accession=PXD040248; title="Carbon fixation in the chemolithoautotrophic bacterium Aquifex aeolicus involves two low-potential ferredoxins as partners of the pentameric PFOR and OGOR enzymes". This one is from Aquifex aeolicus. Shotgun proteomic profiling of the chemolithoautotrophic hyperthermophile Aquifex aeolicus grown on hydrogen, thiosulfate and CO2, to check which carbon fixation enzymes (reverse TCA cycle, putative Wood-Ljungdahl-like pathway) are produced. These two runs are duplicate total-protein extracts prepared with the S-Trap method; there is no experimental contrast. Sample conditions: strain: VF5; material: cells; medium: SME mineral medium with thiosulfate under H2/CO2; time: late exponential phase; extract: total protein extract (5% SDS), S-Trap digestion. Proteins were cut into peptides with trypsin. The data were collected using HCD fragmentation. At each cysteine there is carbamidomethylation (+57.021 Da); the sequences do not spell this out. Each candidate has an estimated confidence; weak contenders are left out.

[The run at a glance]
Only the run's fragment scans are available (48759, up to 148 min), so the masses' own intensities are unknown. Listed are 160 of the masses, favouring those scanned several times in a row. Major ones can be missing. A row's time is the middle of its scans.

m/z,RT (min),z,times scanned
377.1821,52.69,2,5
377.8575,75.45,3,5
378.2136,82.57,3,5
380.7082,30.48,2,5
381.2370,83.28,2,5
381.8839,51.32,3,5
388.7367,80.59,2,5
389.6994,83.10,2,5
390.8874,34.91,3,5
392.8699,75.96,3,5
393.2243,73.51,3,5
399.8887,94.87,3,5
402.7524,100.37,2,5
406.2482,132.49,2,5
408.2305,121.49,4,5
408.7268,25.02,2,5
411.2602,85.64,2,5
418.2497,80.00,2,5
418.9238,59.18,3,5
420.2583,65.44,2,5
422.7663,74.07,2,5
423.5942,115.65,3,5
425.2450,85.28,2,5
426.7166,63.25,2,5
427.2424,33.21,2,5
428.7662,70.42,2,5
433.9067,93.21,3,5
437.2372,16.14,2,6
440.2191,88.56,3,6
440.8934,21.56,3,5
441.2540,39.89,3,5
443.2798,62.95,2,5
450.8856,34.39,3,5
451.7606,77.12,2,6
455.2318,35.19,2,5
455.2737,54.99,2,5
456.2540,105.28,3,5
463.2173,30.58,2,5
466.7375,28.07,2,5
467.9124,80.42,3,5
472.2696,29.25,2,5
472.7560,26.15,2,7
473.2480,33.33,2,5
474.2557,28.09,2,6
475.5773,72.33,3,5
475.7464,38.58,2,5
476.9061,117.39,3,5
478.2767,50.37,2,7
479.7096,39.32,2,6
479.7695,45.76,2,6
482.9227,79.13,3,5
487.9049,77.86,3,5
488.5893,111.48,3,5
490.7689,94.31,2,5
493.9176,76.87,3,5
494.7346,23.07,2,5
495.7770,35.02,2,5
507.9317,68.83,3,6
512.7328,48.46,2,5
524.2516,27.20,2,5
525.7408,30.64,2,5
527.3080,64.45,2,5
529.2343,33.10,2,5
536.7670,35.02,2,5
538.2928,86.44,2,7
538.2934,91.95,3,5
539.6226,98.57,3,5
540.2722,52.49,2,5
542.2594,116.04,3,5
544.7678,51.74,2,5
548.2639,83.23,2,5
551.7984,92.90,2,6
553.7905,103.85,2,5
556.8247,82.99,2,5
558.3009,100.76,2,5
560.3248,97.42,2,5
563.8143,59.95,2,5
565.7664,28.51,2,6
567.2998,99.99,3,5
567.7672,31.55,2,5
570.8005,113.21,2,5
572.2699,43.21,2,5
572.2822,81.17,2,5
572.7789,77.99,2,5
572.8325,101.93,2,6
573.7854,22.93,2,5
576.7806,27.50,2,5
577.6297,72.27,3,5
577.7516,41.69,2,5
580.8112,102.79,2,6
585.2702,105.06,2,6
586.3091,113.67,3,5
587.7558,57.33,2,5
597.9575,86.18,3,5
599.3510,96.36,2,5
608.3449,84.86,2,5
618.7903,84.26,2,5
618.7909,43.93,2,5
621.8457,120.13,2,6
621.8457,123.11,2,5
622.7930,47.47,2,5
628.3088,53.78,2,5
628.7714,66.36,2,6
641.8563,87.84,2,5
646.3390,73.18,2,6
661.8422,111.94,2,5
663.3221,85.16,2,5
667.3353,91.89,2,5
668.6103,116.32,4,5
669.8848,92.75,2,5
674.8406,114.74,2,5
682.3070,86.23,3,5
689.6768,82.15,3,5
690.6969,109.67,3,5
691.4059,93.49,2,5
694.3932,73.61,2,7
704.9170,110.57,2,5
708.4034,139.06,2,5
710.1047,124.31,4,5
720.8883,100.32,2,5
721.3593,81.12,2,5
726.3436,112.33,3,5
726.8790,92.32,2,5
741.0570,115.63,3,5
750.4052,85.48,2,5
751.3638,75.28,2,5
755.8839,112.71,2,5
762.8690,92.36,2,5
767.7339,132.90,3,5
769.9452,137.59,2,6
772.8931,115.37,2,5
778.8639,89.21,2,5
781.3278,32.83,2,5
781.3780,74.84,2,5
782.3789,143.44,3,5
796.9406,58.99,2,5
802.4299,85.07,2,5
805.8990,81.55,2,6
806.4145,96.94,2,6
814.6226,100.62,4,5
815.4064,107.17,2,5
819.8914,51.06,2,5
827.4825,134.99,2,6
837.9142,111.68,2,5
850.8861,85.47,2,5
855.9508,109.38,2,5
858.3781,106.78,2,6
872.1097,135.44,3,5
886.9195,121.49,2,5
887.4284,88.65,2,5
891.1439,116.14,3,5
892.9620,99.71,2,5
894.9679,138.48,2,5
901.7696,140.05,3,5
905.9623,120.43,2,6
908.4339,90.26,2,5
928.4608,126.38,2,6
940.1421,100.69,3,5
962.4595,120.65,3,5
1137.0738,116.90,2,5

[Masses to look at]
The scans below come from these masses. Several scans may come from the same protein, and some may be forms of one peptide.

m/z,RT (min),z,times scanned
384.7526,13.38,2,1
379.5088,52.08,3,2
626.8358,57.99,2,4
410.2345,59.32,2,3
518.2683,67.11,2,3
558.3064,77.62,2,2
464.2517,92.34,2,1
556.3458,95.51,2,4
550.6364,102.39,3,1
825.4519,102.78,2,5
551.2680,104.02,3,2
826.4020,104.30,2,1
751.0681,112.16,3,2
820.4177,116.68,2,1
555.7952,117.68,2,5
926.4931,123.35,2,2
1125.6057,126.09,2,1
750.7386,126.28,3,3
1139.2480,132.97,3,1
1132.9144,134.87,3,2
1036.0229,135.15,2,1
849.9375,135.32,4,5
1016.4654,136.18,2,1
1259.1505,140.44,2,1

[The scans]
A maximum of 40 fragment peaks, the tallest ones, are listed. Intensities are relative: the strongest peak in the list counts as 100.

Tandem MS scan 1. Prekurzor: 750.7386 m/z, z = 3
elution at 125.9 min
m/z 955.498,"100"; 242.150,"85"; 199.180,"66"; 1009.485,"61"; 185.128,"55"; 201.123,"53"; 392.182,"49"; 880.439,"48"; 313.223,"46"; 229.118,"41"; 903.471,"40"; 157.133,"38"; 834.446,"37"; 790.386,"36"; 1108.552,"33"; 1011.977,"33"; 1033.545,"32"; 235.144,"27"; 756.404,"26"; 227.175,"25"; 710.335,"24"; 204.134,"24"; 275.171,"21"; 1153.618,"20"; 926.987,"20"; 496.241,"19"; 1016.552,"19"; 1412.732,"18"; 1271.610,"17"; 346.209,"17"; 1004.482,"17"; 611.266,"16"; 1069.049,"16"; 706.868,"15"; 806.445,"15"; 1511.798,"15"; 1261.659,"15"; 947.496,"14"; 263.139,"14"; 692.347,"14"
Interpretation: IAGVGGQGVVTSAHIIGNAMAAAGK (confidence 0.99)
Source protein: Ferredoxin oxidoreductase gamma subunit (forG2, O67231)
Explained peaks:
- y21(2+), 955.498
- b3, 242.150
- int II-CO, 199.180
- b2, 185.128
- int VT, 201.123
- y10, 903.471
- a2, 157.133
- y18(2+), 834.446
- y9, 790.386
- y23(2+), 1033.545
- y16(2+), 756.404
- int II, 227.175
- y2, 204.134
- y3, 275.171
- y12, 1153.618
- y20(2+), 926.987
- y11, 1016.552
- y15, 1412.732
- y4, 346.209
- y15(2+), 706.868
- y16, 1511.798
Apparently also in the isolation window: DIYVEGIVDYEGK [z=2] - b2 229.118, b3 392.182, y4 496.241, y5 611.266, y6 710.335, y8 880.439, y9 1009.485, y10 1108.552, y11 1271.610

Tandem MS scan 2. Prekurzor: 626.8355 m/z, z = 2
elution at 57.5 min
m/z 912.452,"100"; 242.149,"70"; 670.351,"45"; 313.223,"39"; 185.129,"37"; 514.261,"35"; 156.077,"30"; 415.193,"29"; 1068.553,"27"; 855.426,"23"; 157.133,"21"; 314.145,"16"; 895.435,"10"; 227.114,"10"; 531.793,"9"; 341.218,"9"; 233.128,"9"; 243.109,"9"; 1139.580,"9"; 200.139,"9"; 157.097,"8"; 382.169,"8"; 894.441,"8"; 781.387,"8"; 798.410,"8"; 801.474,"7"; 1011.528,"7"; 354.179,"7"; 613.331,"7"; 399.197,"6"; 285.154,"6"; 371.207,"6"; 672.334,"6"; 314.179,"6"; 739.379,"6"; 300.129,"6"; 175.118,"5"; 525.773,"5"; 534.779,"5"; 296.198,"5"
Against scan 1, the neutral mass is about 997.54 Da lighter. Recurring here: that scan's b2 and b3. Shifted by that mass, divided by the ion's charge: that scan's y12 to 156.077 (y1 here), y15 to 415.193 (y4 here), y16 to 514.261 (y5 here), y23(2+) to 534.779 (y12(2+) here).
Interpretation: IAGVGGQGVVTSAH (confidence 0.99)
Source protein: Ferredoxin oxidoreductase gamma subunit (forG2, O67231)
Explained peaks:
- y10, 912.452
- b3, 242.149
- y7, 670.351
- a4, 313.223
- b2, 185.129
- y5, 514.261
- y1, 156.077
- y4, 415.193
- y9, 855.426
- a2, 157.133
- y3, 314.145
- y2, 227.114
- b4, 341.218
- int GGQ, 243.109
- y13, 1139.580
- int GV, 157.097
- y10-H2O, 894.441
- y8-NH3, 781.387
- y8, 798.410
- y11, 1011.528
- y6, 613.331
- int QGV, 285.154
- int GGQG, 300.129
- y12-H2O(2+), 525.773
- y12(2+), 534.779

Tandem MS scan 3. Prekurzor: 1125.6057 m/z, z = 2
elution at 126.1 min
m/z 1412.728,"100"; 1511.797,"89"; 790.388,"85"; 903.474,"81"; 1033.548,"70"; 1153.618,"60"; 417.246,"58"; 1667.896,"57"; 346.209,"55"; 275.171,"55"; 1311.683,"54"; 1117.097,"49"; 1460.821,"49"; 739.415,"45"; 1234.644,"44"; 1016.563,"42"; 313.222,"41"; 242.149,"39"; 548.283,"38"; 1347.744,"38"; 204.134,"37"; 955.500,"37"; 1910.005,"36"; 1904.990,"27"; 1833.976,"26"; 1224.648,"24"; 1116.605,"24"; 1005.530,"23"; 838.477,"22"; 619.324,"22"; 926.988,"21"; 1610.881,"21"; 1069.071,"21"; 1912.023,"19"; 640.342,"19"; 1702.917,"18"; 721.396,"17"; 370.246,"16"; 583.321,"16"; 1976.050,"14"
The same neutral mass as scan 1, at another charge and at about the same time. Shared peaks include scan 1's y10, y11, y12, y15, y16, y20(2+), y21(2+) and y23(2+).
Interpretation: IAGVGGQGVVTSAHIIGNAMAAAGK (confidence 0.99)
Source protein: Ferredoxin oxidoreductase gamma subunit (forG2, O67231)
Explained peaks:
- y15, 1412.728
- y16, 1511.797
- y9, 790.388
- y10, 903.474
- y23(2+), 1033.548
- y12, 1153.618
- y5, 417.246
- y18, 1667.896
- y4, 346.209
- y3, 275.171
- y14, 1311.683
- p-NH3(2+), 1117.097
- b16, 1460.821
- b9, 739.415
- b14, 1234.644
- y11, 1016.563
- b3, 242.149
- y6, 548.283
- b15, 1347.744
- y2, 204.134
- y21(2+), 955.500
- y21, 1910.005
- b21, 1904.990
- b20, 1833.976
- y13, 1224.648
- p-H2O(2+), 1116.605
- b10, 838.477
- y7, 619.324
- y20(2+), 926.988
- y17, 1610.881
- y24(2+), 1069.071
- b8, 640.342
- b19, 1702.917
- b9-H2O, 721.396
- b7, 583.321
- b22, 1976.050

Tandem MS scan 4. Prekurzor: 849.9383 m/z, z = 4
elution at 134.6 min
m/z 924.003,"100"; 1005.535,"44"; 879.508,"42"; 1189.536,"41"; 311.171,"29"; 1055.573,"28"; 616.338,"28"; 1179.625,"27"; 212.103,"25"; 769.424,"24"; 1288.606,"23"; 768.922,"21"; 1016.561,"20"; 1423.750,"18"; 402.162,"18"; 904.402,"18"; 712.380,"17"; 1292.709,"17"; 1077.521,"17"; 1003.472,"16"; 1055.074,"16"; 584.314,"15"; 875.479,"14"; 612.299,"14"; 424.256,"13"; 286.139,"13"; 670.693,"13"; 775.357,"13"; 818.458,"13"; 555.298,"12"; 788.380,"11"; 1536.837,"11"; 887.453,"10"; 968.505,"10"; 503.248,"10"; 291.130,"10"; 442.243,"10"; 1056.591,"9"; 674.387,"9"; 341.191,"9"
Interpretation: ASDQPIYEVGEVVYPNVIMIYHPQVITHGK (confidence 0.99)
Source protein: Ferredoxin oxidoreductase gamma subunit (forG2, O67231)
Explained peaks:
- y16(2+), 924.003
- y17(2+), 1005.535
- y8, 879.508
- b11, 1189.536
- int PNV, 311.171
- y18(2+) M+1, 1055.573
- y16(3+), 616.338
- y10, 1179.625
- int PN, 212.103
- y13(2+) M+1, 769.424
- b12, 1288.606
- y13(2+), 768.922
- y9, 1016.561
- y12, 1423.750
- b4, 402.162
- b8, 904.402
- y12(2+), 712.380
- y11, 1292.709
- b9, 1003.472
- y18(2+), 1055.074
- y15(2+), 875.479
- b6, 612.299
- int PNVI, 424.256
- int EVG, 286.139
- y17(3+), 670.693
- b7, 775.357
- y14(2+), 818.458
- int PNVIM, 555.298
- y13, 1536.837
- int PIYE, 503.248
- y4, 442.243
- y3, 341.191

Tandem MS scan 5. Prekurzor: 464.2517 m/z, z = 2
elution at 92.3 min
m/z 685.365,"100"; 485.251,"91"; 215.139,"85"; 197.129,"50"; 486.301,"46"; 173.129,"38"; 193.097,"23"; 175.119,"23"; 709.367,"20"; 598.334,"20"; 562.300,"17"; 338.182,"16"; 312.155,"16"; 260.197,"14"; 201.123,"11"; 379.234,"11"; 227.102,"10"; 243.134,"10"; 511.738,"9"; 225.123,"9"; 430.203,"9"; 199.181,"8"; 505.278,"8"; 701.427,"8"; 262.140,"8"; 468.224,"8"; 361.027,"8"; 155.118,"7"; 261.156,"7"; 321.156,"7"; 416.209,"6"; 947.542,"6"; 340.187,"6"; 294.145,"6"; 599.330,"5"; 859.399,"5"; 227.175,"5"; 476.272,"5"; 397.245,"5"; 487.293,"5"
Interpretation: EISIFYR (confidence 0.99)
Source protein: CRISPR associated protein Cas6 C-terminal domain-containing protein (aq_173, O66560)
Explained peaks:
- y5, 685.365
- y3, 485.251
- a2, 215.139
- int IS-CO, 173.129
- y1, 175.119
- y4, 598.334
- y2, 338.182
- b3-H2O, 312.155
- int IS, 201.123
- b2, 243.134
- b2-H2O, 225.123
- y3-NH3, 468.224
- y2-NH3, 321.156

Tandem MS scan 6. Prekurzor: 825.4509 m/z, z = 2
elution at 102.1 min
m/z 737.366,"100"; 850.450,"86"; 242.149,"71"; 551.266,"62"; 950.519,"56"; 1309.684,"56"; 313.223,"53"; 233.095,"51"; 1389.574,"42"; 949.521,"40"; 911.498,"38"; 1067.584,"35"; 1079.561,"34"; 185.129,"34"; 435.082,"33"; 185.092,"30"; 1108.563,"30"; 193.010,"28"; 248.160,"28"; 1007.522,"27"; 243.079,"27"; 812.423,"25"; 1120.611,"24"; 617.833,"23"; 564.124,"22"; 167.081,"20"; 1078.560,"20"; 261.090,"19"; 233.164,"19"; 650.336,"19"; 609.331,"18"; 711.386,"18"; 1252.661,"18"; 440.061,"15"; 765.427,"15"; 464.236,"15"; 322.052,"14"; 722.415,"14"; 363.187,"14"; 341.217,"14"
Compared with scan 2, this peptide measures about 397.23 Da heavier. Shared peaks include that scan's b2, b3 and b4. Shifted by that mass: that scan's y3 to 711.386 (y7 here), y4 to 812.423 (y8 here), y5 to 911.498 (y9 here), y7 to 1067.584 (y11 here), y9 to 1252.661 (y13 here).
Interpretation: IAGVGGQGVVTSAHIIGN (confidence 0.99)
Source protein: Ferredoxin oxidoreductase gamma subunit (forG2, O67231)
Explained peaks:
- b3, 242.149
- y14, 1309.684
- a4, 313.223
- y9, 911.498
- y11, 1067.584
- b2, 185.129
- y8, 812.423
- b14(2+), 617.833
- y7, 711.386
- y13, 1252.661
- b4, 341.217

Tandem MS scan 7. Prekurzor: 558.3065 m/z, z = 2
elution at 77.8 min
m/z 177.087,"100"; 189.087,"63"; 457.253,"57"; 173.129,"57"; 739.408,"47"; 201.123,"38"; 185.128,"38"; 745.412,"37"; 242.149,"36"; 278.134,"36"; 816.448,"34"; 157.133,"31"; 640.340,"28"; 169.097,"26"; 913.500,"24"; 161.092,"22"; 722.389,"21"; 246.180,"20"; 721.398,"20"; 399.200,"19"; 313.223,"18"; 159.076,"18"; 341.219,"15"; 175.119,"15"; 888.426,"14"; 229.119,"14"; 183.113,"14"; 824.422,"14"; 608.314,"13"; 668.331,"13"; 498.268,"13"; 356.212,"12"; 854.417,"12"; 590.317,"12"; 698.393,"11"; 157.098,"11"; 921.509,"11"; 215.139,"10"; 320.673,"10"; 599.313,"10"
Relative to scan 2, the neutral mass is about 137.06 Da lighter. Recurring here: that scan's b2, b3 and b4. Shifted by that mass: that scan's y3 to 177.087 (y2 here), y4 to 278.134 (y3 here).
Interpretation: IAGVGGQGVVTSA (confidence 0.99)
Source protein: Ferredoxin oxidoreductase gamma subunit (forG2, O67231)
Explained peaks:
- y2, 177.087
- b9, 739.408
- b2, 185.128
- b3, 242.149
- y3, 278.134
- a2, 157.133
- b8, 640.340
- b9-NH3, 722.389
- b9-H2O, 721.398
- a4, 313.223
- y2-H2O, 159.076
- b4, 341.219
- b11-H2O, 921.509

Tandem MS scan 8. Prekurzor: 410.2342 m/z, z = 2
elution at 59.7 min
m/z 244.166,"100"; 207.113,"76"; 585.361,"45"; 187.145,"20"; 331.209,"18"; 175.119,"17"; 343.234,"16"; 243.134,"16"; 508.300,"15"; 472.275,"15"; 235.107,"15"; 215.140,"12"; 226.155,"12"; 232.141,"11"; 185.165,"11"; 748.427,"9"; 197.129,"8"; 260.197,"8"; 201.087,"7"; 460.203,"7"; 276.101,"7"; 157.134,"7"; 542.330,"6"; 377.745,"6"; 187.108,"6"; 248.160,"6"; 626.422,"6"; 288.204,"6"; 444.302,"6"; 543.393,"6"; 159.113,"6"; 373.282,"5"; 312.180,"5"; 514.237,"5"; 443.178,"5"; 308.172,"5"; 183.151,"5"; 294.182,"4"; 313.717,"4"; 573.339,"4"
Interpretation: AYLEVPK (confidence 0.99)
Source protein: CRISPR associated protein Cas6 C-terminal domain-containing protein (aq_173, O66560)
Explained peaks:
- y2, 244.166
- a2, 207.113
- y5, 585.361
- y3, 343.234
- int LE, 243.134
- y4, 472.275
- b2, 235.107
- int LE-CO, 215.140
- y2-H2O, 226.155
- y6, 748.427
- int VP, 197.129

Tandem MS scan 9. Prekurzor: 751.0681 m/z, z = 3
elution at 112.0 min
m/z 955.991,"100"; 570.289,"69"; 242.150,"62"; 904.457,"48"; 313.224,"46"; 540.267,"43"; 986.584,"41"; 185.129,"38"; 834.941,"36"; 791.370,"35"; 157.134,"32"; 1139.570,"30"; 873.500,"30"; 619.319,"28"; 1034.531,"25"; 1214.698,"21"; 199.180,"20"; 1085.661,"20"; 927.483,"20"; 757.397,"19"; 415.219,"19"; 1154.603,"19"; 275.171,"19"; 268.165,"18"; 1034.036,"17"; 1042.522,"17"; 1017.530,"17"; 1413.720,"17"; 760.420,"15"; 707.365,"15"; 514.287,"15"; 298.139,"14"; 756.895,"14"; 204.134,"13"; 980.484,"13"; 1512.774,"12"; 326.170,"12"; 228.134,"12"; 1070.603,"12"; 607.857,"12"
Relative to scan 3, the neutral mass is about 0.99 Da heavier. Shared peaks include scan 3's b3, y2, y3 and y7. Shifted by that mass: that scan's y9 to 791.370, y10 to 904.457, y12 to 1154.603, y15 to 1413.720, y16 to 1512.774.
Interpretation: IAGVGGQGVVTSAHIIGN(deam)AMAAAGK (confidence 0.95)
Source protein: Ferredoxin oxidoreductase gamma subunit (forG2, O67231)
Explained peaks:
- y21(2+), 955.991
- b3, 242.150
- y10, 904.457
- b2, 185.129
- y18(2+), 834.941
- y9, 791.370
- a2, 157.134
- y7, 619.319
- y23(2+) M+1, 1034.531
- y20(2+), 927.483
- y16(2+) M+1, 757.397
- y12, 1154.603
- y3, 275.171
- y23(2+), 1034.036
- y15, 1413.720
- y15(2+), 707.365
- y16(2+), 756.895
- y2, 204.134
- y16, 1512.774
- int AGV, 228.134

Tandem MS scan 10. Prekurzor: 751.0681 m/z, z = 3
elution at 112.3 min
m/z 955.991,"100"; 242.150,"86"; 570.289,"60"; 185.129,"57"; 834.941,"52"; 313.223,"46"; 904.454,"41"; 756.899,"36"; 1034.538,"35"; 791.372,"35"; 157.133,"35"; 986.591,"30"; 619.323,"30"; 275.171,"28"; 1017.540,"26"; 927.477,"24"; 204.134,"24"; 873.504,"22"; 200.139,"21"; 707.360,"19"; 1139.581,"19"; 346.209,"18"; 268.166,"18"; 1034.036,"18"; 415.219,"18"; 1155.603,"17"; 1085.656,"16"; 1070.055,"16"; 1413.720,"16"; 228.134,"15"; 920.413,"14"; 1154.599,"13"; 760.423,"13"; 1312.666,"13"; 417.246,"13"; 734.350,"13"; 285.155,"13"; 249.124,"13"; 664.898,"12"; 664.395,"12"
Same precursor as scan 9 and at about the same time. The peaks in common include scan 9's y12, y15, y15(2+), y16(2+), y18(2+), y20(2+), y21(2+) and y23(2+).
Interpretation: IAGVGGQGVVTSAHIIGN(deam)AMAAAGK (confidence 0.99)
Source protein: Ferredoxin oxidoreductase gamma subunit (forG2, O67231)
Explained peaks:
- y21(2+), 955.991
- b3, 242.150
- b2, 185.129
- y18(2+), 834.941
- y10, 904.454
- y16(2+), 756.899
- y23(2+) M+1, 1034.538
- y9, 791.372
- a2, 157.133
- y7, 619.323
- y3, 275.171
- y11, 1017.540
- y20(2+), 927.477
- y2, 204.134
- y15(2+), 707.360
- y4, 346.209
- y23(2+), 1034.036
- y12 M+1, 1155.603
- y15, 1413.720
- int AGV, 228.134
- y12, 1154.599
- y14, 1312.666
- y5, 417.246
- y8, 734.350
- int QGV, 285.155

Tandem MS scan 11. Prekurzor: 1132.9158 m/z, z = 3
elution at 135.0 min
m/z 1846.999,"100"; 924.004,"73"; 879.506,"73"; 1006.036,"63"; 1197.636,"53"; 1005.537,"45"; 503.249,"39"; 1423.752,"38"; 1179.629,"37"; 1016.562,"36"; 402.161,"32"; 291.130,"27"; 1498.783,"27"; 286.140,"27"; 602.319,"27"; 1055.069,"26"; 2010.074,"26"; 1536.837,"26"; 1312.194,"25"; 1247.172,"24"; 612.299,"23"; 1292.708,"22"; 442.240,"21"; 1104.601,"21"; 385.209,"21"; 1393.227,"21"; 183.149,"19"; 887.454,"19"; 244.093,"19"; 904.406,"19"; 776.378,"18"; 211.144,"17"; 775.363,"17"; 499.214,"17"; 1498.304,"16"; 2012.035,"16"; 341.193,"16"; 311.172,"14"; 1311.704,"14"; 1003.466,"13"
The same neutral mass as scan 4, in a different charge state and at about the same time. Recurring here: that scan's y9, y10, y11, y12, y13, y16(2+), y17(2+) and y18(2+).
Interpretation: ASDQPIYEVGEVVYPNVIMIYHPQVITHGK (confidence 0.99)
Source protein: Ferredoxin oxidoreductase gamma subunit (forG2, O67231)
Explained peaks:
- y16, 1846.999
- y16(2+), 924.004
- y8, 879.506
- y17(2+) M+1, 1006.036
- y21(2+), 1197.636
- y17(2+), 1005.537
- int PIYE, 503.249
- y12, 1423.752
- y10, 1179.629
- y9, 1016.562
- b4, 402.161
- int EVG, 286.140
- int PIYEV, 602.319
- y18(2+), 1055.069
- y17, 2010.074
- y13, 1536.837
- y22(2+), 1247.172
- b6, 612.299
- y11, 1292.708
- y4, 442.240
- y19(2+), 1104.601
- int VGEV, 385.209
- y24(2+), 1393.227
- int PI-CO, 183.149
- int DQ, 244.093
- b8, 904.406
- int PI, 211.144
- b7, 775.363
- b5, 499.214
- y26(2+), 1498.304
- y3, 341.193
- int PNV, 311.172
- y23(2+), 1311.704
- b9, 1003.466

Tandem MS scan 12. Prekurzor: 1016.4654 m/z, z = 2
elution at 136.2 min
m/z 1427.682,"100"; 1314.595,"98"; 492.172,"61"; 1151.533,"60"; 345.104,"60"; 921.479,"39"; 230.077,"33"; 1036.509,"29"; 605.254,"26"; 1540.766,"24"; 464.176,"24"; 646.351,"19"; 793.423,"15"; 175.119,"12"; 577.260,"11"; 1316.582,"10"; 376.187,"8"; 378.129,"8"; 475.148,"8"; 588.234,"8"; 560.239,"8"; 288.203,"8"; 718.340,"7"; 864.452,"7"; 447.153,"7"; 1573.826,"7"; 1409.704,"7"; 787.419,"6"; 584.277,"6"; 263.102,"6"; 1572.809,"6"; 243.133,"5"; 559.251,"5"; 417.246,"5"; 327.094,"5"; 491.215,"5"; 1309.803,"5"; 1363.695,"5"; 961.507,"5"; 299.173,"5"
Interpretation: NDDFILYDDGAFTQELR (confidence 0.99)
Source protein: CRISPR associated protein Cas6 C-terminal domain-containing protein (aq_173, O66560)
Explained peaks:
- y12, 1427.682
- y11, 1314.595
- b4, 492.172
- y10, 1151.533
- b3, 345.104
- y8, 921.479
- b2, 230.077
- y9, 1036.509
- b5, 605.254
- y13, 1540.766
- a4, 464.176
- y5, 646.351
- y6, 793.423
- y1, 175.119
- a5, 577.260
- int DFI, 376.187
- int DDF, 378.129
- b4-NH3, 475.148
- b5-NH3, 588.234
- y2, 288.203
- b6, 718.340
- y7, 864.452
- int DF, 263.102
- int EL, 243.133
- y3, 417.246
- b3-H2O, 327.094
- int DDFI, 491.215

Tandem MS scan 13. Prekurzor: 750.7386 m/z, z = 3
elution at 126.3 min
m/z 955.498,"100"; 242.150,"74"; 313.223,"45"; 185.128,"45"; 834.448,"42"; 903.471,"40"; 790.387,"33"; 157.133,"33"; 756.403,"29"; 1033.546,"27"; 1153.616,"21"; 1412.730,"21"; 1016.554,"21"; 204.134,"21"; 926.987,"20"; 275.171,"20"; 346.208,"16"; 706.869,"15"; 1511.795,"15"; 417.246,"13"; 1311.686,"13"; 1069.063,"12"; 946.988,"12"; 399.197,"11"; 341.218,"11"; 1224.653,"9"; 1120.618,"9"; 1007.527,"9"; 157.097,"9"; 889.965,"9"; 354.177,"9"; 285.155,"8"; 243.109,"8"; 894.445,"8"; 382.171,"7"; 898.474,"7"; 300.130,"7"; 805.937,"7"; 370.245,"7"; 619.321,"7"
Same precursor as scan 1 and at about the same time. The peaks in common include that scan's y15, y15(2+), y16, y16(2+), y18(2+), y20(2+), y21(2+) and y23(2+).
Interpretation: IAGVGGQGVVTSAHIIGNAMAAAGK (confidence 0.99)
Source protein: Ferredoxin oxidoreductase gamma subunit (forG2, O67231)
Explained peaks:
- y21(2+), 955.498
- b3, 242.150
- a4, 313.223
- b2, 185.128
- y18(2+), 834.448
- y10, 903.471
- y9, 790.387
- a2, 157.133
- y16(2+), 756.403
- y23(2+), 1033.546
- y12, 1153.616
- y15, 1412.730
- y11, 1016.554
- y2, 204.134
- y20(2+), 926.987
- y3, 275.171
- y4, 346.208
- y15(2+), 706.869
- y16, 1511.795
- y5, 417.246
- y14, 1311.686
- y24(2+), 1069.063
- y21-NH3(2+), 946.988
- b4, 341.218
- y13, 1224.653
- int GV, 157.097
- y19-NH3(2+), 889.965
- int QGV, 285.155
- int GGQ, 243.109
- y19(2+), 898.474
- int GGQG, 300.130
- y17(2+), 805.937
- y7, 619.321

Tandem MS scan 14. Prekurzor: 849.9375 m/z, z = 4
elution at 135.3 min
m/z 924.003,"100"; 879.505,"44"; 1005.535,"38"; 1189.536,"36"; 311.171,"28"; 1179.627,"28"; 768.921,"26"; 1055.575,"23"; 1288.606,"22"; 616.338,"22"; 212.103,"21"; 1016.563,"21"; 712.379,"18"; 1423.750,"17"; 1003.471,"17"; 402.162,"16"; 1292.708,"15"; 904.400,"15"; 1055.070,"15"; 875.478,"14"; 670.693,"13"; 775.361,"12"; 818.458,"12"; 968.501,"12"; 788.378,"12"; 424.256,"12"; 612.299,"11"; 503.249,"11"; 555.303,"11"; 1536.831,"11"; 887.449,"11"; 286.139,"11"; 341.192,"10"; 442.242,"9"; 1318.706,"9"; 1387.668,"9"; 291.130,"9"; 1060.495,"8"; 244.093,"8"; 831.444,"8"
The same precursor as scan 4. Shared peaks include that scan's y13(2+), y14(2+), y15(2+), y16(2+), y16(3+), y17(2+), y17(3+) and y18(2+).
Interpretation: ASDQPIYEVGEVVYPNVIMIYHPQVITHGK (confidence 0.99)
Source protein: Ferredoxin oxidoreductase gamma subunit (forG2, O67231)
Explained peaks:
- y16(2+), 924.003
- y8, 879.505
- y17(2+), 1005.535
- b11, 1189.536
- int PNV, 311.171
- y10, 1179.627
- y13(2+), 768.921
- y18(2+) M+1, 1055.575
- b12, 1288.606
- y16(3+), 616.338
- int PN, 212.103
- y9, 1016.563
- y12(2+), 712.379
- y12, 1423.750
- b9, 1003.471
- b4, 402.162
- y11, 1292.708
- b8, 904.400
- y18(2+), 1055.070
- y15(2+), 875.478
- y17(3+), 670.693
- b7, 775.361
- y14(2+), 818.458
- int PNVI, 424.256
- b6, 612.299
- int PIYE, 503.249
- y13, 1536.831
- int EVG, 286.139
- y3, 341.192
- y4, 442.242
- b13, 1387.668
- b10, 1060.495
- int DQ, 244.093

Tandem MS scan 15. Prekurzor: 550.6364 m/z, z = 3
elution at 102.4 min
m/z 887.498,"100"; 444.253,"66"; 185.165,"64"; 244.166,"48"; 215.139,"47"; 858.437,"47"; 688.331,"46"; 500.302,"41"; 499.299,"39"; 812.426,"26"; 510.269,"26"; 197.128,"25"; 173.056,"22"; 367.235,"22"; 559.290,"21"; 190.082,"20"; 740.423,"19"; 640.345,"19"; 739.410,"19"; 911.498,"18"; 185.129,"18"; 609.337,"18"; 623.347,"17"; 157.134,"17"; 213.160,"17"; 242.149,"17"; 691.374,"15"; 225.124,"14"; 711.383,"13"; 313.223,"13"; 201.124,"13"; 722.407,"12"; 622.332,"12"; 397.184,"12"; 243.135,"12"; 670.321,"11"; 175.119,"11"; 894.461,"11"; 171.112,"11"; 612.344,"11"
Same neutral mass as scan 6, at another charge and at about the same time. The peaks in common include that scan's b2, b3, y7, y8 and y9.
Interpretation: IAGVGGQGVVTSAHIIGN (confidence 0.90)
Source protein: Ferredoxin oxidoreductase gamma subunit (forG2, O67231)
Explained peaks:
- y8, 812.426
- y2-NH3, 173.056
- y2, 190.082
- b8, 640.345
- b9, 739.410
- y9, 911.498
- b2, 185.129
- a2, 157.134
- b3, 242.149
- y7, 711.383
- b16-NH3(2+), 722.407
- b8-H2O, 622.332
- int TSAH, 397.184
- y9-NH3, 894.461
- a8, 612.344

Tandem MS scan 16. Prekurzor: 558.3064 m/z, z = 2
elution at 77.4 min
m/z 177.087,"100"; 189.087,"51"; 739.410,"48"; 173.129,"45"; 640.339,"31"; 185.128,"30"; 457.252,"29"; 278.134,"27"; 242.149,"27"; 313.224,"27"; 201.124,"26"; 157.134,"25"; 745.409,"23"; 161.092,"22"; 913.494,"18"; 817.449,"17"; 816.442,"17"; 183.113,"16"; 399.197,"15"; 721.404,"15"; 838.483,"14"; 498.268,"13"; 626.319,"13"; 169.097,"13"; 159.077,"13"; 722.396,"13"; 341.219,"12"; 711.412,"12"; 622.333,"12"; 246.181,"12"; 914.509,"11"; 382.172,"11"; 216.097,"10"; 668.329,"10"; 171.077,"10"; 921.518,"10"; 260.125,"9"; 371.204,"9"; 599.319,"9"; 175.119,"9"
Same precursor as scan 7 and at about the same time. Shared peaks include that scan's b2, b3, b4, b8, b9, y2 and y3.
Interpretation: IAGVGGQGVVTSA (confidence 0.99)
Source protein: Ferredoxin oxidoreductase gamma subunit (forG2, O67231)
Explained peaks:
- y2, 177.087
- int TS, 189.087
- b9, 739.410
- int VT-CO, 173.129
- b8, 640.339
- b2, 185.128
- y3, 278.134
- b3, 242.149
- a4, 313.224
- int VT, 201.124
- a2, 157.134
- int TS-CO, 161.092
- int VT-H2O, 183.113
- b9-H2O, 721.404
- b10, 838.483
- y2-H2O, 159.077
- b4, 341.219
- a9, 711.412
- b8-H2O, 622.333
- int TS-H2O, 171.077
- b11-H2O, 921.518
- y3-H2O, 260.125

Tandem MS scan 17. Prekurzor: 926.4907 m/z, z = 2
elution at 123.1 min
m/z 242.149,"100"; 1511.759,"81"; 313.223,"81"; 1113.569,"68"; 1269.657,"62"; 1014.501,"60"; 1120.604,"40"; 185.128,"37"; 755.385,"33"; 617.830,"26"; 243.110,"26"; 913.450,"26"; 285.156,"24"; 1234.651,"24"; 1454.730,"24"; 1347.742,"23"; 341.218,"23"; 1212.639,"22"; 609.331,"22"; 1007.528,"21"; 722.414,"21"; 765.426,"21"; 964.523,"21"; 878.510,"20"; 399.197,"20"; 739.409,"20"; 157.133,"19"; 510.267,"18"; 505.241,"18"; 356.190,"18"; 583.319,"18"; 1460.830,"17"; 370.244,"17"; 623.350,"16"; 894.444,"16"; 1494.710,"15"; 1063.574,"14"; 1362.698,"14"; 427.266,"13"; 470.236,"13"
Against scan 15, this peptide measures about 202.08 Da heavier. The peaks in common include that scan's b2, b3 and b9. Shifted by that mass: that scan's y7 to 913.450 (y9 here), y8 to 1014.501 (y10 here), y9 to 1113.569 (y11 here).
Interpretation: IAGVGGQGVVTSAHIIGNAM (confidence 0.99)
Source protein: Ferredoxin oxidoreductase gamma subunit (forG2, O67231)
Explained peaks:
- b3, 242.149
- y16, 1511.759
- a4, 313.223
- y11, 1113.569
- y13, 1269.657
- y10, 1014.501
- b2, 185.128
- y7, 755.385
- b14(2+), 617.830
- int GGQ, 243.110
- y9, 913.450
- int QGV, 285.156
- b14, 1234.651
- y15, 1454.730
- b15, 1347.742
- b4, 341.218
- y12, 1212.639
- b9, 739.409
- a2, 157.133
- y5, 505.241
- int IGNA, 356.190
- b7, 583.319
- b16, 1460.830

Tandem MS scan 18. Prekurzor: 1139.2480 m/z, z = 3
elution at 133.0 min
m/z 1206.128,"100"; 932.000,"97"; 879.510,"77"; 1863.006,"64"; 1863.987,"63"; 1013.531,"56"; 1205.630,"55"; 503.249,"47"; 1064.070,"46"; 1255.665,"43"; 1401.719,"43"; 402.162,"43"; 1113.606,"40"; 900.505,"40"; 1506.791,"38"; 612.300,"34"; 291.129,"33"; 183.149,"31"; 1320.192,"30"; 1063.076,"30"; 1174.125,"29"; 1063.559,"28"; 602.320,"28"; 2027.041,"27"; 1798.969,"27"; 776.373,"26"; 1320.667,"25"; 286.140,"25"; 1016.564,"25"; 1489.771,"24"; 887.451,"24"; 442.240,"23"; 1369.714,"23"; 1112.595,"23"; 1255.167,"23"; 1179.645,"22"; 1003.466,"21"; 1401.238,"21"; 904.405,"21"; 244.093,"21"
Interpretation: ASDQPIYEVGEVVYPNVIM(ox)IYHPQVITHGK via the M+3 peak (confidence 0.85)
Source protein: Ferredoxin oxidoreductase gamma subunit (forG2, O67231)
Explained peaks:
- y21(2+) M+1, 1206.128
- y16(2+), 932.000
- y8, 879.510
- y16, 1863.006
- y17(2+), 1013.531
- y21(2+), 1205.630
- int PIYE, 503.249
- y22(2+) M+1, 1255.665
- b4, 402.162
- b6, 612.300
- y18(2+), 1063.076
- int PIYEV, 602.320
- int EVG, 286.140
- y9, 1016.564
- y4, 442.240
- y19(2+), 1112.595
- y22(2+), 1255.167
- y10, 1179.645
- b9, 1003.466
- y24(2+), 1401.238
- b8, 904.405
- int DQ, 244.093

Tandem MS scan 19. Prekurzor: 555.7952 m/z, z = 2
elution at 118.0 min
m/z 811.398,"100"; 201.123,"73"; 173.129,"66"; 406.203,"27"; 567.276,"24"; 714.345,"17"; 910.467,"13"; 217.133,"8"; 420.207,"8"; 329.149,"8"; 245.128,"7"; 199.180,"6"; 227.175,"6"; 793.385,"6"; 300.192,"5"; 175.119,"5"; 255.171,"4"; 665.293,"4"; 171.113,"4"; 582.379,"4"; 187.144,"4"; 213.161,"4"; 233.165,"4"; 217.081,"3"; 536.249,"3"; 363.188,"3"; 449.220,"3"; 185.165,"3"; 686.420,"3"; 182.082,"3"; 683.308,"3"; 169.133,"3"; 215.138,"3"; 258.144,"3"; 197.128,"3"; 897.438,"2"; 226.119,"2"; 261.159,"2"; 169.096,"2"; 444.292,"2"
Interpretation: SLVPFFGSEK (confidence 0.99)
Source protein: Ferredoxin oxidoreductase gamma subunit (forG2, O67231)
Explained peaks:
- y7, 811.398
- b2, 201.123
- a2, 173.129
- y7(2+), 406.203
- y5, 567.276
- y6, 714.345
- y8, 910.467
- int PF-CO, 217.133
- y4, 420.207
- int PF, 245.128
- y7-H2O, 793.385
- b3, 300.192
- int PFFGSE, 665.293
- int LV, 213.161
- int SE, 217.081
- int PFFGS, 536.249
- y3, 363.188
- int PFFG, 449.220
- int LV-CO, 185.165
- int VP-CO, 169.133
- y2-H2O, 258.144
- int VP, 197.128

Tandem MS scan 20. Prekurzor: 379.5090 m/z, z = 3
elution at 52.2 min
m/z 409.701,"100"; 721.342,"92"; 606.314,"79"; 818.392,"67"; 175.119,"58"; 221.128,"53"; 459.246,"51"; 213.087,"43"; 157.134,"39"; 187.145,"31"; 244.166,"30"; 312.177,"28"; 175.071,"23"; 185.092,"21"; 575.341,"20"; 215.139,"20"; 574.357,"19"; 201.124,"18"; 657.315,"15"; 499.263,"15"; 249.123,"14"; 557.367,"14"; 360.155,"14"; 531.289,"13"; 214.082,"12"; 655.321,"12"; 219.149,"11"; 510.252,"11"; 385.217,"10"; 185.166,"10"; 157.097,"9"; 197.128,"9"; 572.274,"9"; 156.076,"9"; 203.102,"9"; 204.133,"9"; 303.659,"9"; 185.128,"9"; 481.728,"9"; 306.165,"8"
Interpretation: SSGSPDFFHR (confidence 0.99)
Source protein: CRISPR associated protein Cas6 C-terminal domain-containing protein (aq_173, O66560)
Explained peaks:
- y6(2+), 409.701
- y5, 721.342
- y4, 606.314
- y6, 818.392
- y1, 175.119
- y3, 459.246
- int PD, 213.087
- y2, 312.177
- b2, 175.071
- int SP, 185.092
- int PDF, 360.155
- b3-H2O, 214.082
- int SP-CO, 157.097
- y4(2+), 303.659
- y8(2+), 481.728

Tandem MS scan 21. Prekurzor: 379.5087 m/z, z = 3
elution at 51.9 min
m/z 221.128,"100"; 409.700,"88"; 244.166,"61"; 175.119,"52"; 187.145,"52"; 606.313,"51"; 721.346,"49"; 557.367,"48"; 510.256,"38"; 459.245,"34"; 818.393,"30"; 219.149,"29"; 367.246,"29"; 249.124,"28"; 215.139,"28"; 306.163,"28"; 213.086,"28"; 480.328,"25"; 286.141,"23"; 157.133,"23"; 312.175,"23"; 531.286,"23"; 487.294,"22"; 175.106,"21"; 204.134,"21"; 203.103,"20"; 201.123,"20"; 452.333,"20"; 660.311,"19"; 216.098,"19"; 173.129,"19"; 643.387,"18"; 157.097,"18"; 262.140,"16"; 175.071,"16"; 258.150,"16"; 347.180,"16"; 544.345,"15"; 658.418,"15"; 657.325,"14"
The same precursor as scan 20 and at about the same time. Recurring here: that scan's b2, y1, y2, y3, y4, y5, y6 and y6(2+).
Interpretation: SSGSPDFFHR (confidence 0.99)
Source protein: CRISPR associated protein Cas6 C-terminal domain-containing protein (aq_173, O66560)
Explained peaks:
- y6(2+), 409.700
- y1, 175.119
- y4, 606.313
- y5, 721.346
- y3, 459.245
- y6, 818.393
- y2, 312.175
- b2, 175.071

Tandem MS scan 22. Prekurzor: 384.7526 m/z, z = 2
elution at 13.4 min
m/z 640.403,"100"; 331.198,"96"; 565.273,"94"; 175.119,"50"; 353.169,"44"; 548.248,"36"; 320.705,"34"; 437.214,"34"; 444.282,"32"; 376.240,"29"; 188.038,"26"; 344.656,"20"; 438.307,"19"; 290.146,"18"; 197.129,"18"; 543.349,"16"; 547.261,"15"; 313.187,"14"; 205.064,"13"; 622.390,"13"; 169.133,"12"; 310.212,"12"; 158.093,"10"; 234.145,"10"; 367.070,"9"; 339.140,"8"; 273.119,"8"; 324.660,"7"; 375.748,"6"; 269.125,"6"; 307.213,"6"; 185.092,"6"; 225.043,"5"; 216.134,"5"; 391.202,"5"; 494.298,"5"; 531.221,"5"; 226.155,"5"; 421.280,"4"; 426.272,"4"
Interpretation: KPVLPSK (confidence 0.99)
Source protein: CRISPR associated protein Cas6 C-terminal domain-containing protein (aq_173, O66560)
Explained peaks:
- y6, 640.403
- y3, 331.198
- y6(2+), 320.705
- y4, 444.282
- p-NH3(2+), 376.240
- b4, 438.307
- int PV, 197.129
- y5, 543.349
- y3-H2O, 313.187
- b6, 622.390
- int PV-CO, 169.133
- int PVL, 310.212
- y2, 234.145
- p-H2O(2+), 375.748
- b3-H2O, 307.213
- int PS, 185.092
- y2-H2O, 216.134
- int PVLPS, 494.298
- b2, 226.155
- b4-NH3, 421.280
- y4-H2O, 426.272

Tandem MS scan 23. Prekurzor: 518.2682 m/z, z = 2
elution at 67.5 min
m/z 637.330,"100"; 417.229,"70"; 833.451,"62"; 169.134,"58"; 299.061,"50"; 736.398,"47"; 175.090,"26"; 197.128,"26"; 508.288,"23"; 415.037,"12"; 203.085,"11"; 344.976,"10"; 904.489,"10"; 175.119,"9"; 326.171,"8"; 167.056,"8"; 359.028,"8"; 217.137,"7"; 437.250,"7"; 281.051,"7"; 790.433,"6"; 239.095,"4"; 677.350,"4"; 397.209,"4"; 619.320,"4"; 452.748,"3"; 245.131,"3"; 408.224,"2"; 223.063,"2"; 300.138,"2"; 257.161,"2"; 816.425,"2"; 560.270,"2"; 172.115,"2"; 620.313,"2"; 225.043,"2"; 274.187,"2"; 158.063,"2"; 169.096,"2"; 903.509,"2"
Interpretation: MAPVEAYVR (confidence 0.99)
Source protein: Ferredoxin oxidoreductase gamma subunit (forG2, O67231)
Explained peaks:
- y5, 637.330
- y7(2+), 417.229
- y7, 833.451
- int PV-CO, 169.134
- y6, 736.398
- a2, 175.090
- int PV, 197.128
- y4, 508.288
- b2, 203.085
- y8, 904.489
- y1, 175.119
- int PVE, 326.171
- y3, 437.250
- int APVE, 397.209
- y5-H2O, 619.320
- y8(2+), 452.748
- y7-H2O(2+), 408.224
- b3, 300.138
- y2-NH3, 257.161
- y7-NH3, 816.425
- int PVEAY, 560.270
- y2, 274.187
- int AP, 169.096

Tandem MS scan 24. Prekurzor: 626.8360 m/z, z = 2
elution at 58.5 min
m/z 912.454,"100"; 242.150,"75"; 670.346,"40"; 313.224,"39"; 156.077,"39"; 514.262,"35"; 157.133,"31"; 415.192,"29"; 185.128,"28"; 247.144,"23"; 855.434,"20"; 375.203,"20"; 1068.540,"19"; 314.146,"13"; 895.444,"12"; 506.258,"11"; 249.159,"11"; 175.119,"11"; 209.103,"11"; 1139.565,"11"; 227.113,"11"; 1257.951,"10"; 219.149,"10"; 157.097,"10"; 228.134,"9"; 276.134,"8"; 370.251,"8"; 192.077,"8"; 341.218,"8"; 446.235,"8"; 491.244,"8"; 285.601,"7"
Same precursor as scan 2. Shared peaks include scan 2's y1, y2, y3, y4, y5, y7, y9 and y10.
Interpretation: IAGVGGQGVVTSAH (confidence 0.99)
Source protein: Ferredoxin oxidoreductase gamma subunit (forG2, O67231)
Explained peaks:
- y10, 912.454
- b3, 242.150
- y7, 670.346
- a4, 313.224
- y1, 156.077
- y5, 514.262
- a2, 157.133
- y4, 415.192
- b2, 185.128
- y9, 855.434
- y12, 1068.540
- y3, 314.146
- y11(2+), 506.258
- y2-H2O, 209.103
- y2, 227.113
- int GV, 157.097
- int AGV, 228.134
- b4, 341.218

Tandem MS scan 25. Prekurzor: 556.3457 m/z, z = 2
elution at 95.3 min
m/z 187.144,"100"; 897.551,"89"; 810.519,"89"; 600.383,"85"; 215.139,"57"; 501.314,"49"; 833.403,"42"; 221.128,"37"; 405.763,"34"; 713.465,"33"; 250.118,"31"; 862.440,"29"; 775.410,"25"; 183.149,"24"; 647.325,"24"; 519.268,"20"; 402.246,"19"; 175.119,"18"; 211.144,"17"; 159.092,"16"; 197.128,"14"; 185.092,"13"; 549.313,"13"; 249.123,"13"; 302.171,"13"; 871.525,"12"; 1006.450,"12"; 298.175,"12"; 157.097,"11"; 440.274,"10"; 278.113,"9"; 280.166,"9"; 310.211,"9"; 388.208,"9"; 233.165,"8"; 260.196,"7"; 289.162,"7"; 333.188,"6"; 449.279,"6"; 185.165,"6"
Interpretation: TLSPIVVINR (confidence 0.99)
Source protein: CRISPR associated protein Cas6 C-terminal domain-containing protein (aq_173, O66560)
Explained peaks:
- a2, 187.144
- y8, 897.551
- y7, 810.519
- y5, 600.383
- b2, 215.139
- y4, 501.314
- y7(2+), 405.763
- y6, 713.465
- int PI-CO, 183.149
- y3, 402.246
- y1, 175.119
- int PI, 211.144
- b2-H2O, 197.128
- int SP, 185.092
- b3, 302.171
- int LSP, 298.175
- int SP-CO, 157.097
- y8-H2O(2+), 440.274
- int LSP-H2O, 280.166
- int PIV, 310.211
- y2, 289.162
- y8(2+), 449.279

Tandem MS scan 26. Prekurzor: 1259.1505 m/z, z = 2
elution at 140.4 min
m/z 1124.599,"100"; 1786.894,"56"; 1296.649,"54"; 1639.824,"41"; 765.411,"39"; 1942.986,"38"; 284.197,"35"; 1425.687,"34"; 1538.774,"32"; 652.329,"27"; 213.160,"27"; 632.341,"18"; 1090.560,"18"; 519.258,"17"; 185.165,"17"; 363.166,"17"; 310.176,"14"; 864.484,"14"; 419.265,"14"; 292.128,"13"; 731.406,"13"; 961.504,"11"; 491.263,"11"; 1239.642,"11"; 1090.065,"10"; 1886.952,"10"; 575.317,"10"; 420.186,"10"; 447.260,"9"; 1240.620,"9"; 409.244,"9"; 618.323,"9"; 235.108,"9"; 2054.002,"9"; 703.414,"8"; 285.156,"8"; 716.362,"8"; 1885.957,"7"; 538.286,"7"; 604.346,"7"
Interpretation: IVAYQGVFTLEGDPYVLNEVYK (confidence 0.99)
Source protein: CRISPR associated protein Cas6 C-terminal domain-containing protein (aq_173, O66560)
Explained peaks:
- y9, 1124.599
- y15, 1786.894
- y11, 1296.649
- y14, 1639.824
- y6, 765.411
- y17, 1942.986
- b3, 284.197
- y12, 1425.687
- y13, 1538.774
- y5, 652.329
- b2, 213.160
- b6, 632.341
- a2, 185.165
- int AYQ, 363.166
- y2, 310.176
- y7, 864.484
- a4, 419.265
- int YQ, 292.128
- b7, 731.406
- b9-H2O, 961.504
- y16 M+1, 1886.952
- b5, 575.317
- int AYQG, 420.186
- b4, 447.260
- y3, 409.244
- int AY, 235.108
- y18-NH3, 2054.002
- a7, 703.414
- int QGV, 285.156
- int PYVLNE, 716.362
- y16, 1885.957
- y4, 538.286
- a6, 604.346

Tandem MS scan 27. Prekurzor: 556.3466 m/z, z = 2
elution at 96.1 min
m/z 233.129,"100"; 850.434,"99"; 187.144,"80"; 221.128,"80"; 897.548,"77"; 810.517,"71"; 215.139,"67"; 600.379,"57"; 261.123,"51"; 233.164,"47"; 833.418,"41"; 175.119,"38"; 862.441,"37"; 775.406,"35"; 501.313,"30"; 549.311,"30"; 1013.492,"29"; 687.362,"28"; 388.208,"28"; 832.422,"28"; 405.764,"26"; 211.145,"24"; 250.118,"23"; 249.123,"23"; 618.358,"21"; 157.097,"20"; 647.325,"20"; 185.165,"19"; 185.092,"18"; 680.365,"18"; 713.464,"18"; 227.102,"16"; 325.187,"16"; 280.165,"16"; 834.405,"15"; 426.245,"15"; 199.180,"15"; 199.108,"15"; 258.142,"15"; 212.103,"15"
Same precursor as scan 25. Shared peaks include that scan's b2, y1, y4, y5, y6, y7, y7(2+) and y8.
Interpretation: TLSPIVVINR (confidence 0.99)
Source protein: CRISPR associated protein Cas6 C-terminal domain-containing protein (aq_173, O66560)
Explained peaks:
- a2, 187.144
- y8, 897.548
- y7, 810.517
- b2, 215.139
- y5, 600.379
- y1, 175.119
- y4, 501.313
- y7(2+), 405.764
- y6, 713.464

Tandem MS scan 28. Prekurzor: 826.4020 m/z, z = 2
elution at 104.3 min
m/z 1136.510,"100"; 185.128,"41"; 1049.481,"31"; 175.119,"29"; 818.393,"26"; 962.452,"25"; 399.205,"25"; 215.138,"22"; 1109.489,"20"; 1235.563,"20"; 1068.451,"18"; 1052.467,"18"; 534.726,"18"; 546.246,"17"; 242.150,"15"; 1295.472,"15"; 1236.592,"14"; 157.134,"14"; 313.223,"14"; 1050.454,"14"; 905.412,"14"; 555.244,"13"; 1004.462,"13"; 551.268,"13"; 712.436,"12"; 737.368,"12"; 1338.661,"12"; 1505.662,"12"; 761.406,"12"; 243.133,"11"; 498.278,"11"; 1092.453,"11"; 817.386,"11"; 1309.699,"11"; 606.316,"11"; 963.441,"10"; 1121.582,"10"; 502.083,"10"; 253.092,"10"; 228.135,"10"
Compared with scan 20, this peptide measures about 515.28 Da heavier. Recurring here: that scan's y1, y4 and y6.
Interpretation: AIMTVSSGSPDFFHR (confidence 0.99)
Source protein: CRISPR associated protein Cas6 C-terminal domain-containing protein (aq_173, O66560)
Explained peaks:
- y10, 1136.510
- b2, 185.128
- y9, 1049.481
- y1, 175.119
- y6, 818.393
- y8, 962.452
- b4-H2O, 399.205
- y11, 1235.563
- a2, 157.134
- y7, 905.412
- b5-H2O, 498.278
- p-H2O(2+), 817.386
- y4, 606.316

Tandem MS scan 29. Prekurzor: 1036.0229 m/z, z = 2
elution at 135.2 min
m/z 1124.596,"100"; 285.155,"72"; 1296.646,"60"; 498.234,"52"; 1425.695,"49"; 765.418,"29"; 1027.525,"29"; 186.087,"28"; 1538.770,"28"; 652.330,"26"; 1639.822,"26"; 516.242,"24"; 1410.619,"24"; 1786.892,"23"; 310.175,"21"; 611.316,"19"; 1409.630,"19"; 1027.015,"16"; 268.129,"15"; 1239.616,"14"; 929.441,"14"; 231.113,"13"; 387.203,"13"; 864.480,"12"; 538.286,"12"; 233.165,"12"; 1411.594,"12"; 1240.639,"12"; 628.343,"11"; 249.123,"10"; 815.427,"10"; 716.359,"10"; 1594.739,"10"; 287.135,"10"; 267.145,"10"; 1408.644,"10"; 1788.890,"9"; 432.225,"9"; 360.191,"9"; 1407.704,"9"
Compared with scan 26, this peptide measures about 446.26 Da lighter. Recurring here: that scan's y6, y7, y9, y11, y12, y13, y14 and y15. Shifted by that mass: that scan's b6 to 186.087 (b2 here), b7 to 285.155 (b3 here).
Interpretation: QGVFTLEGDPYVLNEVYK (confidence 0.99)
Source protein: CRISPR associated protein Cas6 C-terminal domain-containing protein (aq_173, O66560)
Explained peaks:
- y9, 1124.596
- b3, 285.155
- y11, 1296.646
- y12, 1425.695
- y6, 765.418
- p-H2O(2+) M+1, 1027.525
- b2, 186.087
- y13, 1538.770
- y5, 652.330
- y14, 1639.822
- b5-NH3, 516.242
- y15, 1786.892
- y2, 310.175
- y10-H2O(2+), 611.316
- p-H2O(2+), 1027.015
- b3-NH3, 268.129
- y10, 1239.616
- b9-H2O, 929.441
- int FT-H2O, 231.113
- y7, 864.480
- y4, 538.286
- b6-H2O, 628.343
- int FT, 249.123
- int PYVLNE, 716.359
- b3-H2O, 267.145
- b4, 432.225
- int PYV, 360.191

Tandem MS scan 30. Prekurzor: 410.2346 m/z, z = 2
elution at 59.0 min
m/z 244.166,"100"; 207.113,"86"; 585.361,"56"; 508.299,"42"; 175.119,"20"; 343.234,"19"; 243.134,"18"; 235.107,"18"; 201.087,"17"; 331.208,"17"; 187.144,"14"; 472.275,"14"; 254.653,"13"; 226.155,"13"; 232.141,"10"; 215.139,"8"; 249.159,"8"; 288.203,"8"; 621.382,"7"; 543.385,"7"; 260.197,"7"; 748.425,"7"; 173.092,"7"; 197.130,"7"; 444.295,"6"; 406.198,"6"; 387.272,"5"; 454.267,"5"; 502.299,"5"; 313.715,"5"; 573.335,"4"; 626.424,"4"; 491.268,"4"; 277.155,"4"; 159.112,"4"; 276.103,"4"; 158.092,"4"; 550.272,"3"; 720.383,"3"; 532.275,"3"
The same precursor as scan 8. Recurring here: that scan's b2, y2, y3, y4, y5 and y6.
Interpretation: AYLEVPK (confidence 0.99)
Source protein: CRISPR associated protein Cas6 C-terminal domain-containing protein (aq_173, O66560)
Explained peaks:
- y2, 244.166
- a2, 207.113
- y5, 585.361
- y3, 343.234
- int LE, 243.134
- b2, 235.107
- y4, 472.275
- y2-H2O, 226.155
- int LE-CO, 215.139
- int YL-CO, 249.159
- y6, 748.425
- int VP, 197.130
- int YLE, 406.198
- y4-H2O, 454.267
- int YL, 277.155

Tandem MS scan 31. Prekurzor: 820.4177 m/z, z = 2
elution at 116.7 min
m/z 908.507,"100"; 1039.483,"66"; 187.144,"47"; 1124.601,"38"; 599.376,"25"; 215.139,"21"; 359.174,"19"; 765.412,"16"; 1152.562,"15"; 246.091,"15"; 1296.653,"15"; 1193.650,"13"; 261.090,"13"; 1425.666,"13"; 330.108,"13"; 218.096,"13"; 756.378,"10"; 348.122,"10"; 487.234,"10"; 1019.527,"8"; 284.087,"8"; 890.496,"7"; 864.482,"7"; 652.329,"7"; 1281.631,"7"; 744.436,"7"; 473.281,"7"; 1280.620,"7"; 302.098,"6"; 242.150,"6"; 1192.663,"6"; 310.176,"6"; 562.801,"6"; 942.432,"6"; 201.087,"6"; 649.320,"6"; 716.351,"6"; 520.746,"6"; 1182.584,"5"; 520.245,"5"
Compared with scan 29, this peptide measures about 431.21 Da lighter. Recurring here: scan 29's y2, y5, y6, y7, y9 and y11.
Interpretation: TLEGDPYVLNEVYK (confidence 0.99)
Source protein: CRISPR associated protein Cas6 C-terminal domain-containing protein (aq_173, O66560)
Explained peaks:
- a2, 187.144
- y9, 1124.601
- b2, 215.139
- y6, 765.412
- y11, 1296.653
- int EGD-H2O, 284.087
- y7, 864.482
- y5, 652.329
- int EGD, 302.098
- y2, 310.176
- y9(2+), 562.801

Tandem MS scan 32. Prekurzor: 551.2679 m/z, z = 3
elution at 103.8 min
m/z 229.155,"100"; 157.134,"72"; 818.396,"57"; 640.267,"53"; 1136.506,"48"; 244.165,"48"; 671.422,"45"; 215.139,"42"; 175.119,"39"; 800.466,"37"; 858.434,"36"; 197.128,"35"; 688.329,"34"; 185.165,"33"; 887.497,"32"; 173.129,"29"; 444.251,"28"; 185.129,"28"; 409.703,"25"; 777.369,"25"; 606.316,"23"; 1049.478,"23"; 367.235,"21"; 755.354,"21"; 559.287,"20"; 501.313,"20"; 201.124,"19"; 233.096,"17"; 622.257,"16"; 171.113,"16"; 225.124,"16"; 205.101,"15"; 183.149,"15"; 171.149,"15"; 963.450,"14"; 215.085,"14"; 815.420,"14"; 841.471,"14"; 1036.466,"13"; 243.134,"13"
Same neutral mass as scan 28, at another charge and at about the same time. Recurring here: that scan's b2, y1, y4, y6, y9 and y10.
Interpretation: AIMTVSSGSPDFFHR (confidence 0.90)
Source protein: CRISPR associated protein Cas6 C-terminal domain-containing protein (aq_173, O66560)
Explained peaks:
- a2, 157.134
- y6, 818.396
- y10, 1136.506
- y1, 175.119
- b2, 185.129
- y6(2+), 409.703
- y4, 606.316
- y9, 1049.478

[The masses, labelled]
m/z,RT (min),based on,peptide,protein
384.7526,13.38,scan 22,KPVLPSK,CRISPR associated protein Cas6 C-terminal domain-containing protein (O66560)
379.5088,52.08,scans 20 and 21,SSGSPDFFHR,CRISPR associated protein Cas6 C-terminal domain-containing protein (O66560)
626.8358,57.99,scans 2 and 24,IAGVGGQGVVTSAH,forG2
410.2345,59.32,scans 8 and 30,AYLEVPK,CRISPR associated protein Cas6 C-terminal domain-containing protein (O66560)
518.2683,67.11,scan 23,MAPVEAYVR,forG2
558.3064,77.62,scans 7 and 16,IAGVGGQGVVTSA,forG2
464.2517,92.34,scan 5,EISIFYR,CRISPR associated protein Cas6 C-terminal domain-containing protein (O66560)
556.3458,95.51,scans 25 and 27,TLSPIVVINR,CRISPR associated protein Cas6 C-terminal domain-containing protein (O66560)
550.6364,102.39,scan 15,IAGVGGQGVVTSAHIIGN,forG2
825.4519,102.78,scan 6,IAGVGGQGVVTSAHIIGN,forG2
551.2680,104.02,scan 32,AIMTVSSGSPDFFHR,CRISPR associated protein Cas6 C-terminal domain-containing protein (O66560)
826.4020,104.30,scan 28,AIMTVSSGSPDFFHR,CRISPR associated protein Cas6 C-terminal domain-containing protein (O66560)
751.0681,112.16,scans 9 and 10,IAGVGGQGVVTSAHIIGN(deam)AMAAAGK,forG2
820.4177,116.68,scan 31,TLEGDPYVLNEVYK,CRISPR associated protein Cas6 C-terminal domain-containing protein (O66560)
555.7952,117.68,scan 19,SLVPFFGSEK,forG2
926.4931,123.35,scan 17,IAGVGGQGVVTSAHIIGNAM,forG2
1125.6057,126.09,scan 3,IAGVGGQGVVTSAHIIGNAMAAAGK,forG2
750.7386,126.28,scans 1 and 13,IAGVGGQGVVTSAHIIGNAMAAAGK,forG2
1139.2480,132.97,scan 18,ASDQPIYEVGEVVYPNVIM(ox)IYHPQVITHGK via the M+3 peak,forG2
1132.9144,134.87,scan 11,ASDQPIYEVGEVVYPNVIMIYHPQVITHGK,forG2
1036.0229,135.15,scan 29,QGVFTLEGDPYVLNEVYK,CRISPR associated protein Cas6 C-terminal domain-containing protein (O66560)
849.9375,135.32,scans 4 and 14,ASDQPIYEVGEVVYPNVIMIYHPQVITHGK,forG2
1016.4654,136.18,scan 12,NDDFILYDDGAFTQELR,CRISPR associated protein Cas6 C-terminal domain-containing protein (O66560)
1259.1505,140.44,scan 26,IVAYQGVFTLEGDPYVLNEVYK,CRISPR associated protein Cas6 C-terminal domain-containing protein (O66560)

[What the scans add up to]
- Scans 1, 2, 3, 4, 6, 7, 9, 10, 11, 13, 14, 15, 16, 17, 18, 19, 23 and 24: 8 peptides of Ferredoxin oxidoreductase gamma subunit (forG2, O67231). These scans cover residues 8-32, 35-44 and 46-84 of its 230 residues.
- Scans 5, 8, 12, 20, 21, 22, 25, 26, 27, 28, 29, 30, 31 and 32: 10 peptides of CRISPR associated protein Cas6 C-terminal domain-containing protein (aq_173, O66560). These scans cover residues 5-18, 71-85, 127-136, 139-145, 150-166 and 206-227 of its 247 residues.